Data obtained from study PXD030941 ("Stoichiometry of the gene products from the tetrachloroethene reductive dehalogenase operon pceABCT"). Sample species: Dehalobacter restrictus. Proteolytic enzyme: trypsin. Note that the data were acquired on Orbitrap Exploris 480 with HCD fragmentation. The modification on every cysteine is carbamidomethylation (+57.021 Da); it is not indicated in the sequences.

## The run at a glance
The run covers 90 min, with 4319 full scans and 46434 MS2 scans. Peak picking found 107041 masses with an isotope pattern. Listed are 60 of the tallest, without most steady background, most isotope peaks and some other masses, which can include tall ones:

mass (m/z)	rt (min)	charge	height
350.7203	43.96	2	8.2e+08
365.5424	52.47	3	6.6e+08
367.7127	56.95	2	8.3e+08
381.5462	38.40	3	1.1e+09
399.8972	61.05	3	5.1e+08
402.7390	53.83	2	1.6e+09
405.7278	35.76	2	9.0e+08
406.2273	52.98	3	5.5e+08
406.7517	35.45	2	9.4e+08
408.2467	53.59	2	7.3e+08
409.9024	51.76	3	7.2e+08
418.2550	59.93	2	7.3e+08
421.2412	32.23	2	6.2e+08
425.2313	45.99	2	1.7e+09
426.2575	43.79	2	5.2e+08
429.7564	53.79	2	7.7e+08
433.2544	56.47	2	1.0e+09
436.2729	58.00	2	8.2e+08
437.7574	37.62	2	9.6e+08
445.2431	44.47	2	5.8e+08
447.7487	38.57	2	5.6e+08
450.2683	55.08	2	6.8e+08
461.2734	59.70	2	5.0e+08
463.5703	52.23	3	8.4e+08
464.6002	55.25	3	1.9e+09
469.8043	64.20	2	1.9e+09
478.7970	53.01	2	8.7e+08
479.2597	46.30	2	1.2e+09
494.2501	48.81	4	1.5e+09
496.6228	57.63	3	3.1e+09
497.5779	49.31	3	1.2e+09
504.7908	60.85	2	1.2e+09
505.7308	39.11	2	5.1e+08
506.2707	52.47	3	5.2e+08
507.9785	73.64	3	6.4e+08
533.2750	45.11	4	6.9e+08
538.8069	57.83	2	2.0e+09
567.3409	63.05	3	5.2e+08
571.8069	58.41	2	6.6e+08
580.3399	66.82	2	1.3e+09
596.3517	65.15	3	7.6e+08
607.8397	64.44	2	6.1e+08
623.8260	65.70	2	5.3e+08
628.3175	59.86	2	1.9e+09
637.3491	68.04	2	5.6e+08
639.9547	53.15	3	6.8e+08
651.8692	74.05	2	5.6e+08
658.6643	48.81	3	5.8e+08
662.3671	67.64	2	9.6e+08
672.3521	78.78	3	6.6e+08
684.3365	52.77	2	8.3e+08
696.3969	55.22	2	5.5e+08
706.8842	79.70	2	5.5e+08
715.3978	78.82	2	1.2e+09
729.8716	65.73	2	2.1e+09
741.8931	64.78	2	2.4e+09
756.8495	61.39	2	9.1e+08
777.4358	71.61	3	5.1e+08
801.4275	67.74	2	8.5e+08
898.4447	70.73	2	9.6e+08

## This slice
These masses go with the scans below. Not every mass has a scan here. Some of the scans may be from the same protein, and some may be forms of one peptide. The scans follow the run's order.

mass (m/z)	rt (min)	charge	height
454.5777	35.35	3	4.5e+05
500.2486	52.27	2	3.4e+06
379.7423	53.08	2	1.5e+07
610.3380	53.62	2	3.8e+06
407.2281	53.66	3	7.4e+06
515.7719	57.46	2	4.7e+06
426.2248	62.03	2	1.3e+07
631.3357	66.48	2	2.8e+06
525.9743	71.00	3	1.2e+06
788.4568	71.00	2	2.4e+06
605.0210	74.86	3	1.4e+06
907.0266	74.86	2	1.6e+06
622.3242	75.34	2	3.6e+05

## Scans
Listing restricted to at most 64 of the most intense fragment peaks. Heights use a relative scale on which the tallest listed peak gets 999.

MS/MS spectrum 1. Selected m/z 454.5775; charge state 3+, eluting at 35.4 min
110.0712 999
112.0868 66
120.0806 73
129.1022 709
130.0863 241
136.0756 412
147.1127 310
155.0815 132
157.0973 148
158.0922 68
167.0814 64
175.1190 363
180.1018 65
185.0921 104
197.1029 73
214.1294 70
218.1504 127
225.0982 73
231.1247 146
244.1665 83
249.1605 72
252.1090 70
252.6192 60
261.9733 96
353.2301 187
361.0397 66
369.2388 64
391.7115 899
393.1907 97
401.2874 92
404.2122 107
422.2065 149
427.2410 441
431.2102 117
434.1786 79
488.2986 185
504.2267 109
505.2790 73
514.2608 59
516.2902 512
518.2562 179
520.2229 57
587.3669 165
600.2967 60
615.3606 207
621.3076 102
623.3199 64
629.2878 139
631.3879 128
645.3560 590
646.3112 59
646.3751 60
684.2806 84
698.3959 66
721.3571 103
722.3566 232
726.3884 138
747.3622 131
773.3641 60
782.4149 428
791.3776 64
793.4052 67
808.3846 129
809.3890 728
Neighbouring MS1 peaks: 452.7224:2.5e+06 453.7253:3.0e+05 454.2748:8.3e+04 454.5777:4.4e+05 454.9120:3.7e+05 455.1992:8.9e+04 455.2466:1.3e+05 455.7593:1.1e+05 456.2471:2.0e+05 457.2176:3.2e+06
Assignment: RPVYVTQNGEAK [confident, 99%]
Protein: Antitoxin (GQ588_03550, A0A857DFX0)
Peak annotations: 112.0868 is Imm-R-17, 129.1022 is y1-18, 130.0863 is y1-17, 136.0756 is Imm-Y, 147.1127 is y1, 218.1504 is y2, 353.2301 is b3, 404.2122 is y4, 488.2986 is a4, 516.2902 is b4, 518.2562 is y5, 587.3669 is a5, 615.3606 is b5, 629.2878 is y6-17, 646.3112 is y6, 698.3959 is b6-18, 747.3622 is y7

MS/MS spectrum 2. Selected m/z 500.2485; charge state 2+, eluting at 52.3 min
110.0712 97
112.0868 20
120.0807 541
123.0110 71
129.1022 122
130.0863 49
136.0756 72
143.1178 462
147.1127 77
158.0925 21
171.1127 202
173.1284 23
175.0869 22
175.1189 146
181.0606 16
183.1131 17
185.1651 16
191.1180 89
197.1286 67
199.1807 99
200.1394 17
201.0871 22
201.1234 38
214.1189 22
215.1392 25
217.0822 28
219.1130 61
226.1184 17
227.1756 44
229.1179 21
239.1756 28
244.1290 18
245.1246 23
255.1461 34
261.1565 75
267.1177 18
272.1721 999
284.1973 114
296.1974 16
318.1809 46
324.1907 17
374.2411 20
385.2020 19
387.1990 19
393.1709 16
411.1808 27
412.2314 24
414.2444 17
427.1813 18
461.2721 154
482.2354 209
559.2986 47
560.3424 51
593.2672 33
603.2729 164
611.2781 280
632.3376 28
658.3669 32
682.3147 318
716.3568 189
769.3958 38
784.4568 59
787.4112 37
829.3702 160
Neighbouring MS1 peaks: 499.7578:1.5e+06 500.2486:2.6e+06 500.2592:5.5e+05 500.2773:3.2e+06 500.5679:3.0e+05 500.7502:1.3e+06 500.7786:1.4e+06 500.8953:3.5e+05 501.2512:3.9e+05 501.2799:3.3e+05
Assignment: GLFAEGYSR [confident, 99%]
Protein: Ribonuclease HII (rnhB, A0A857DHQ4)
Peak annotations: 112.0868 is Imm-R-17, 120.0807 is Imm-F, 136.0756 is Imm-Y, 143.1178 is a2, 158.0925 is y1-17, 171.1127 is b2, 175.1189 is y1, 191.1180 is FA-28 internal, 201.0871 is AE internal, 219.1130 is FA internal, 245.1246 is y2-17, 318.1809 is b3, 482.2354 is y4, 593.2672 is y5-18, 611.2781 is y5, 682.3147 is y6
Probable second peptide in the scan: GIILTDDPR/2 at m/z 500.28, with 272.1721 is y2, 284.1973 is b3, 387.1990 is y3, 603.2729 is y5, 716.3568 is y6

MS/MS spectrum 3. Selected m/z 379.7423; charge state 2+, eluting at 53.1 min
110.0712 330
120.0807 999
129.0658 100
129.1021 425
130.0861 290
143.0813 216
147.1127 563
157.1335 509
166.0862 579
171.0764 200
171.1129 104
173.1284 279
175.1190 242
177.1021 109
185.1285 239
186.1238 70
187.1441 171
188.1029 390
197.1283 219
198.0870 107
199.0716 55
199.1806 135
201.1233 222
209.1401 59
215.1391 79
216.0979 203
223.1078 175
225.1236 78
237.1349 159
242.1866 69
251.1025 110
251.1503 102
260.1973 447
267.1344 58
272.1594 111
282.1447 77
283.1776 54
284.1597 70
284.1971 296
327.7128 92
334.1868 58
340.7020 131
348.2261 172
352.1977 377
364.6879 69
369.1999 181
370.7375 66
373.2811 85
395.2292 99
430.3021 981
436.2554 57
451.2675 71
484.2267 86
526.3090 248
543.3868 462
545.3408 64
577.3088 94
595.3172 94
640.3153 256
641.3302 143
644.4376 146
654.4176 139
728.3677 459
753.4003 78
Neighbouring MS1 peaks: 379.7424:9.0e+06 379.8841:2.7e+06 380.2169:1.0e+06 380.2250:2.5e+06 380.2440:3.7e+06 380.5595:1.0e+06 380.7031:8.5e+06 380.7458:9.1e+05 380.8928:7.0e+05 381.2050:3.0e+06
Assignment: NTLGLLK [leaning, 70%]; NTIGLLK [doubtful, 30%]
The sequence fits with Ile and with Leu.
Protein: Antitoxin (GQ588_03550, A0A857DFX0)
Peak annotations under the best match: 129.1021 is y1-18, 130.0861 is y1-17, 147.1127 is y1, 188.1029 is a2, 198.0870 is b2-18, 199.0716 is b2-17, 216.0979 is b2, 242.1866 is y2-18, 260.1973 is y2, 272.1594 is TLG internal, 284.1971 is LGL internal, 370.7375 is prec-18^2, 373.2811 is y3, 430.3021 is y4, 543.3868 is y5, 644.4376 is y6
Probable second peptide in the scan: ISIALGVDGHR/3 at m/z 379.88, with 175.1190 is y1, 201.1233 is b2, 369.1999 is y3, 484.2267 is y4, 640.3153 is y6, 654.4176 is b7, 753.4003 is y7

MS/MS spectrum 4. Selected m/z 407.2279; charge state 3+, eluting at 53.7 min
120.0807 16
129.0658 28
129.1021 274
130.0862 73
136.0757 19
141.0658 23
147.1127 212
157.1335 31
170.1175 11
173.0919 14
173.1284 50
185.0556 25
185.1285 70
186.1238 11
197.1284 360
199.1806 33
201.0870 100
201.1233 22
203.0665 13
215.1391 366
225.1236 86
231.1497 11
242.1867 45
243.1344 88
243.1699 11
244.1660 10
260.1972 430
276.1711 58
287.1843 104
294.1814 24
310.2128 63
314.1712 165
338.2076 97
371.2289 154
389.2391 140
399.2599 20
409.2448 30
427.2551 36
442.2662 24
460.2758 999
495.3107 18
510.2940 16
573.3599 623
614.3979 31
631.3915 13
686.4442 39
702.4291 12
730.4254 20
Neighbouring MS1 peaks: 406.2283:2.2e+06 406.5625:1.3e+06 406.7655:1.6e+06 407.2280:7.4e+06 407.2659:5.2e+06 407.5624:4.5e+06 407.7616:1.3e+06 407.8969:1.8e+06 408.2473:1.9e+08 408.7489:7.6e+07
Assignment: DDIRPISYIK [fairly confident, 90%]
Protein: Antitoxin (GQ588_03550, A0A857DFX0)
Peak annotations: 129.1021 is y1-18, 130.0862 is y1-17, 136.0757 is Imm-Y, 147.1127 is y1, 203.0665 is a2, 242.1867 is y2-18, 243.1699 is y2-17, 260.1972 is y2, 495.3107 is y8^2, 510.2940 is y4, 702.4291 is y6-18

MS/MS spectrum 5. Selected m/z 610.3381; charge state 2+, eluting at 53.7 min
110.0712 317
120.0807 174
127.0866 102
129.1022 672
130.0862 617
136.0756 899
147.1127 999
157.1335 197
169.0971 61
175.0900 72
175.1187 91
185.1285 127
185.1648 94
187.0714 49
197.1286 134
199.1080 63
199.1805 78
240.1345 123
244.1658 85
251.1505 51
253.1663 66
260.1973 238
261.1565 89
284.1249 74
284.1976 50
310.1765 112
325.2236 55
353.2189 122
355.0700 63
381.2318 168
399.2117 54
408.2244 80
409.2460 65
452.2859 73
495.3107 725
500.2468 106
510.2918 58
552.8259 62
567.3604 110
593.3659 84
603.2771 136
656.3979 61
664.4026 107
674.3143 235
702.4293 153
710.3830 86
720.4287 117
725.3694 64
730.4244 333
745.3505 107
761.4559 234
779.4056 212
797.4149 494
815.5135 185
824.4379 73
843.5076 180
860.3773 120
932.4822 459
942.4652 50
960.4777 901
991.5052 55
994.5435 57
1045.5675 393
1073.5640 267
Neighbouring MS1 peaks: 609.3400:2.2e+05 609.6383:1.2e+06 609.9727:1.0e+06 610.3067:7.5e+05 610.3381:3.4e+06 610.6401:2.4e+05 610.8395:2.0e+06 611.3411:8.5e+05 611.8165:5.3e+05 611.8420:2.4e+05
Same neutral mass as scan 4, at another charge and at about the same time. The peaks in common include scan 4's y1, y2, y4 and y8^2.
Assignment: DDIRPISYIK [confident, 99%]
Protein: Antitoxin (GQ588_03550, A0A857DFX0)
Peak annotations: 129.1022 is y1-18, 130.0862 is y1-17, 136.0756 is Imm-Y, 147.1127 is y1, 260.1973 is y2, 399.2117 is b7^2, 495.3107 is y8^2, 500.2468 is b4, 510.2918 is y4, 552.8259 is y9^2, 710.3830 is b6, 720.4287 is y6, 779.4056 is b7-18, 797.4149 is b7, 932.4822 is a8, 942.4652 is b8-18, 960.4777 is b8, 1045.5675 is a9, 1073.5640 is b9

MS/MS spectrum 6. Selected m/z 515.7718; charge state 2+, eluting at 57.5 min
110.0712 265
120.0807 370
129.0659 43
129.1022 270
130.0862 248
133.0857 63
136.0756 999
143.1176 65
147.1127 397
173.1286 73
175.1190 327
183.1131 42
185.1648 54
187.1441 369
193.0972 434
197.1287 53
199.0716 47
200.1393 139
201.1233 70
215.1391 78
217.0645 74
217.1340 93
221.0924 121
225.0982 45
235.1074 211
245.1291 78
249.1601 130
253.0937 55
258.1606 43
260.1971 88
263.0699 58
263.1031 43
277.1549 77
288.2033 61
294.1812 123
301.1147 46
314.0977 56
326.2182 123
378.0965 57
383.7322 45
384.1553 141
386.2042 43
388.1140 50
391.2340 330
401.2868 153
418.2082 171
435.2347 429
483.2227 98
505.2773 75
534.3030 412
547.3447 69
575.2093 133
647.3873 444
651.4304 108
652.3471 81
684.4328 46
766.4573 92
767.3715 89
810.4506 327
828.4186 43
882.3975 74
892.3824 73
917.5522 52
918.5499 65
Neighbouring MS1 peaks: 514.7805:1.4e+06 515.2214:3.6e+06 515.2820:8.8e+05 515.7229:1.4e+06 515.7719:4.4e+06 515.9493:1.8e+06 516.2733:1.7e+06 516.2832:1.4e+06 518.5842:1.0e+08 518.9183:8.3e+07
Assignment: GYYLVPYR [leaning, 80%]; something else [doubtful, 20%]
Protein: YegS/Rv2252/BmrU family lipid kinase (GQ588_10160, A0A857DHZ4), if the peptide is right
Peak annotations: 136.0756 is Imm-Y, 175.1190 is y1, 193.0972 is a2, 221.0924 is b2, 384.1553 is b3, 418.2082 is y3-17, 435.2347 is y3, 534.3030 is y4, 647.3873 is y5, 810.4506 is y6

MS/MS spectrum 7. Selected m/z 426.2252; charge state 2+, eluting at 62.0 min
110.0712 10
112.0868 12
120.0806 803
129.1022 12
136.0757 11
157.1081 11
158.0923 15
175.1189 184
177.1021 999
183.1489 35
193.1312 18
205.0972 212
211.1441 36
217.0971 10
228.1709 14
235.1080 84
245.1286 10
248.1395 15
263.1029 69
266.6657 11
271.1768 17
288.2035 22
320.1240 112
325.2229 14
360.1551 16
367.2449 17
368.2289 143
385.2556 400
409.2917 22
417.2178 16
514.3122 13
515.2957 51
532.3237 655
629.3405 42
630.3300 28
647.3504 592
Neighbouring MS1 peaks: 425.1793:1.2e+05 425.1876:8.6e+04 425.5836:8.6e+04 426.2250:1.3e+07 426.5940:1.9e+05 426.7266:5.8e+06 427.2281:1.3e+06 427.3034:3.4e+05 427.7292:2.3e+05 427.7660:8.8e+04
Assignment: GFDFPLR [fairly confident, 95%]
Protein: YegS/Rv2252/BmrU family lipid kinase (GQ588_10160, A0A857DHZ4)
Peak annotations: 112.0868 is Imm-R-17, 120.0806 is Imm-F, 157.1081 is y1-18, 158.0923 is y1-17, 175.1189 is y1, 177.1021 is a2, 183.1489 is PL-28 internal, 205.0972 is b2, 211.1441 is PL internal, 235.1080 is FD-28 internal, 245.1286 is FP internal, 263.1029 is FD internal, 266.6657 is y4^2, 271.1768 is y2-17, 288.2035 is y2, 320.1240 is b3, 360.1551 is DFP internal, 367.2449 is y3-18, 368.2289 is y3-17, 385.2556 is y3, 417.2178 is prec-18^2, 514.3122 is y4-18, 515.2957 is y4-17, 532.3237 is y4, 629.3405 is y5-18, 630.3300 is y5-17, 647.3504 is y5

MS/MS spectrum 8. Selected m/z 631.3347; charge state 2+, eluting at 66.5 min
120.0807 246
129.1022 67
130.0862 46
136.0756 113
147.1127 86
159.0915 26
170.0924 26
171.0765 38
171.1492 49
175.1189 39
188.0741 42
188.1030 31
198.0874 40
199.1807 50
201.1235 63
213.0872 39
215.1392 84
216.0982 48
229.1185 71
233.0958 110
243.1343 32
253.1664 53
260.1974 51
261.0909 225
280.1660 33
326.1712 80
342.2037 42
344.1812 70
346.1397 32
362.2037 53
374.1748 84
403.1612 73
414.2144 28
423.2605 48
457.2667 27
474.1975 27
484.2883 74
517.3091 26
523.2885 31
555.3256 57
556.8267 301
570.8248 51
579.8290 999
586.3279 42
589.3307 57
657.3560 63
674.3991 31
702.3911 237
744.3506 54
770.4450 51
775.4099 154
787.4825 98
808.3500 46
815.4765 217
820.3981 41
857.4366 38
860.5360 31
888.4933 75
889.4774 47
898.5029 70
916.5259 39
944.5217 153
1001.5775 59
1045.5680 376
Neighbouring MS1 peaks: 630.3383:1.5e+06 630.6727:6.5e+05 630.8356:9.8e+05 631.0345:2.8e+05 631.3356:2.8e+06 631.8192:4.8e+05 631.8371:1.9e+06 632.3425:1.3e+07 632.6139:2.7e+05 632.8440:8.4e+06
Assignment: QSFGALAYYLK via the M+1 peak [confident, 99%]
Protein: YegS/Rv2252/BmrU family lipid kinase (GQ588_10160, A0A857DHZ4)
Peak annotations: 120.0807 is Imm-F, 129.1022 is y1-18, 130.0862 is y1-17, 136.0756 is Imm-Y, 147.1127 is y1, 188.1030 is a2, 198.0874 is b2-18, 216.0982 is b2, 260.1974 is y2, 346.1397 is b3-17, 403.1612 is b4-17, 423.2605 is y3, 474.1975 is b5-17, 523.2885 is y9^2, 586.3279 is y4, 657.3560 is y5, 770.4450 is y6, 820.3981 is b8-18, 898.5029 is y8, 1045.5680 is y9

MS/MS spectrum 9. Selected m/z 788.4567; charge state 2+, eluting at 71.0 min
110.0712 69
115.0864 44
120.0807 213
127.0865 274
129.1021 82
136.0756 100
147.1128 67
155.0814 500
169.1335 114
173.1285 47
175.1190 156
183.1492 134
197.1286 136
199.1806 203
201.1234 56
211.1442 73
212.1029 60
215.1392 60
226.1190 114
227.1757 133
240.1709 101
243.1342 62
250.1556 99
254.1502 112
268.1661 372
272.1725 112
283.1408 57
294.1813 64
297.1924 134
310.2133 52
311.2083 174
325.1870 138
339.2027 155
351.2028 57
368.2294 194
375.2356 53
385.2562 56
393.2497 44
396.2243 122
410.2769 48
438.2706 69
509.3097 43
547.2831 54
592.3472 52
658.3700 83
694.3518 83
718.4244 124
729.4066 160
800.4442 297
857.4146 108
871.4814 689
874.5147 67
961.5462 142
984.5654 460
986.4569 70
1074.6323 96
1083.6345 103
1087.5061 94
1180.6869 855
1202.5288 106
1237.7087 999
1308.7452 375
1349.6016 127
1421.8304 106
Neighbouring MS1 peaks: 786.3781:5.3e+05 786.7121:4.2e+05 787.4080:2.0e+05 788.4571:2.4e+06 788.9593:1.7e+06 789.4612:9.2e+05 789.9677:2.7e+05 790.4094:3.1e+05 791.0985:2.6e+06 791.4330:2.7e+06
Assignment: GPLAGPVIAAACILPR [confident, 99%]
Protein: Ribonuclease HII (rnhB, A0A857DHQ4)
Peak annotations: 127.0865 is a2, 155.0814 is b2, 169.1335 is PV-28 internal, 175.1190 is y1, 183.1492 is PL-28 internal, 197.1286 is PV internal, 199.1806 is IL-28 internal, 211.1442 is PL internal, 226.1190 is AGP internal, 227.1757 is IL internal, 240.1709 is a3, 250.1556 is b3-18, 254.1502 is GPV internal, 268.1661 is b3, 272.1725 is y2, 310.2133 is PVI internal, 311.2083 is a4, 325.1870 is AGPV internal, 339.2027 is b4, 368.2294 is y3-17, 385.2562 is y3, 396.2243 is b5, 592.3472 is b7, 658.3700 is y5, 729.4066 is y6, 800.4442 is y7, 871.4814 is y8, 984.5654 is y9, 1083.6345 is y10, 1180.6869 is y11, 1237.7087 is y12, 1308.7452 is y13, 1421.8304 is y14

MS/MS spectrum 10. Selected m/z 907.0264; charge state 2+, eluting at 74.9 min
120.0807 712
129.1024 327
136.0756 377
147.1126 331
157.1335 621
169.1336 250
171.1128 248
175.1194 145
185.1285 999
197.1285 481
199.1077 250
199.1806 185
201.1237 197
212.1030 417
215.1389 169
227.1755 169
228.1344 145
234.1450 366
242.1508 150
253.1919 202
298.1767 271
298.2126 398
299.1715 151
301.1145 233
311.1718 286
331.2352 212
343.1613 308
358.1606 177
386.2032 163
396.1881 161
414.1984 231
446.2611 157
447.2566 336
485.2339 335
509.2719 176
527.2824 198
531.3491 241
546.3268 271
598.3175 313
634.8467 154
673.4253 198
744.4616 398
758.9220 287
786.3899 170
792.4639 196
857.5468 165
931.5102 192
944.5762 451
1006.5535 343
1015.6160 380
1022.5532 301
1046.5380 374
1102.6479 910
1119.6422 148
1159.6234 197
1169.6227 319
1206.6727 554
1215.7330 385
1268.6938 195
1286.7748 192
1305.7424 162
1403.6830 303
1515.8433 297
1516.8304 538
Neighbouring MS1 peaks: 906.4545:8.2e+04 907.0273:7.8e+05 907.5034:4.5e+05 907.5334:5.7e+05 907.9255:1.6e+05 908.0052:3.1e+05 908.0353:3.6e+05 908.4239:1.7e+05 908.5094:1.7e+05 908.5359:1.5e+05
Assignment: unidentified

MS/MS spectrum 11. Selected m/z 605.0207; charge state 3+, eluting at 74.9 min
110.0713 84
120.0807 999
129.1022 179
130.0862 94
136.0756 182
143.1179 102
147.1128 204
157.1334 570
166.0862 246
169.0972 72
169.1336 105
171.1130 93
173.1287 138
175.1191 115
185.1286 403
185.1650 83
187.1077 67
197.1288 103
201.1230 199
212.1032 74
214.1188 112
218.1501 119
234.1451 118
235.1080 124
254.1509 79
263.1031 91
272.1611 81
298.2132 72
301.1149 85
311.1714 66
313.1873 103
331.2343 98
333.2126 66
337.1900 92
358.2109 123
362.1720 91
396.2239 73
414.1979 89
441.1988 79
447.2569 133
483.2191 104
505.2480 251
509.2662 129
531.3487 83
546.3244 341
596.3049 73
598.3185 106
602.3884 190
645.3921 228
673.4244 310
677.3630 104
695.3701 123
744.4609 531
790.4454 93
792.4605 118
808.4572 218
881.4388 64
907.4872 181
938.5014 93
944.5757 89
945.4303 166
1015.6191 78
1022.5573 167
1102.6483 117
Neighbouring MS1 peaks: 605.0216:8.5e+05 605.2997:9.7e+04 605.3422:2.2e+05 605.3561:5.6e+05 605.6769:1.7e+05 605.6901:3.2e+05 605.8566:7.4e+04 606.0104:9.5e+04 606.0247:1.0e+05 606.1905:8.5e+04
Assignment: unidentified

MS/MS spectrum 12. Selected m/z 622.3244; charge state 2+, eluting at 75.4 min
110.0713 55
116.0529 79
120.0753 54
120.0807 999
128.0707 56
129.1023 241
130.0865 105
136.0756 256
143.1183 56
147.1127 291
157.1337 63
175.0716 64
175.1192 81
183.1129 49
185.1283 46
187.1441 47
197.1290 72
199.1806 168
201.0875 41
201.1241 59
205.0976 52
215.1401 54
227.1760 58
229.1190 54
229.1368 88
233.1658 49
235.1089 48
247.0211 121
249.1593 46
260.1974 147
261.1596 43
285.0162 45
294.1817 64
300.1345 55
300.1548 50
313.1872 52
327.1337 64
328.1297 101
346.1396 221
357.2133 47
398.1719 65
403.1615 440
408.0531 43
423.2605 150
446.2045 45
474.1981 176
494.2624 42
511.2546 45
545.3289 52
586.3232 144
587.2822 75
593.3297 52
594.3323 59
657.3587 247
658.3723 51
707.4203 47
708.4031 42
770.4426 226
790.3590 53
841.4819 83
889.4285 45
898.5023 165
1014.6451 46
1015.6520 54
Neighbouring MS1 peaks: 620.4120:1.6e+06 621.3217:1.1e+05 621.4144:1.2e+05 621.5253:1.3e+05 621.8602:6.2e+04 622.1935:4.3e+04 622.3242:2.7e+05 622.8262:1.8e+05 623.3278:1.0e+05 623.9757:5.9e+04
Assignment: [Gln->pyro-Glu]-QSFGALAYYLK [confident, 99%]
Protein: YegS/Rv2252/BmrU family lipid kinase (GQ588_10160, A0A857DHZ4)
Peak annotations: 120.0807 is Imm-F, 129.1023 is y1-18, 130.0865 is y1-17, 136.0756 is Imm-Y, 147.1127 is y1, 157.1337 is AL-28 internal, 185.1283 is AL internal, 205.0976 is FG internal, 235.1089 is SF internal, 260.1974 is y2, 313.1872 is GALA internal, 327.1337 is YY internal, 328.1297 is b3-18, 346.1396 is b3, 398.1719 is AYY internal, 403.1615 is b4, 423.2605 is y3, 446.2045 is a5, 474.1981 is b5, 511.2546 is LAYY internal, 586.3232 is y4, 587.2822 is b6, 657.3587 is y5, 770.4426 is y6, 841.4819 is y7, 898.5023 is y8

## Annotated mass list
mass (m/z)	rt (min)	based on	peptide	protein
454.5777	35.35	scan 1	RPVYVTQNGEAK	Antitoxin (A0A857DFX0)
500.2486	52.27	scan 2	GLFAEGYSR	rnhB
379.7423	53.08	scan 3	NTLGLLK (I or L uncertain)	Antitoxin (A0A857DFX0)
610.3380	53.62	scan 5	DDIRPISYIK	Antitoxin (A0A857DFX0)
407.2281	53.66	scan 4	DDIRPISYIK	Antitoxin (A0A857DFX0)
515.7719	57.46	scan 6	GYYLVPYR (uncertain)	YegS/Rv2252/BmrU family lipid kinase (A0A857DHZ4), if the peptide is right
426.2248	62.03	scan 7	GFDFPLR	YegS/Rv2252/BmrU family lipid kinase (A0A857DHZ4)
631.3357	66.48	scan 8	QSFGALAYYLK via the M+1 peak	YegS/Rv2252/BmrU family lipid kinase (A0A857DHZ4)
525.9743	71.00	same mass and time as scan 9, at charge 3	GPLAGPVIAAACILPR	rnhB
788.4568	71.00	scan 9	GPLAGPVIAAACILPR	rnhB
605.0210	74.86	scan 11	unlabelled	-
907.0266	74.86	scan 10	unlabelled	-
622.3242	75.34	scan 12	[Gln->pyro-Glu]-QSFGALAYYLK	YegS/Rv2252/BmrU family lipid kinase (A0A857DHZ4)

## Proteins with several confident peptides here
- Scans 1, 3, 4 and 5: 3 peptides of Antitoxin (GQ588_03550, A0A857DFX0). These scans cover residues 5-14, 29-40 and 54-60 of its 95 residues.
- Scans 2 and 9: 2 peptides of Ribonuclease HII (rnhB, A0A857DHQ4). These scans cover residues 16-24 and 34-49 of its 215 residues.
- Scans 7, 8 and 12: 2 peptides of YegS/Rv2252/BmrU family lipid kinase (GQ588_10160, A0A857DHZ4). These scans cover residues 153-163 and 273-279 of its 309 residues. Scan 6 may belong here too.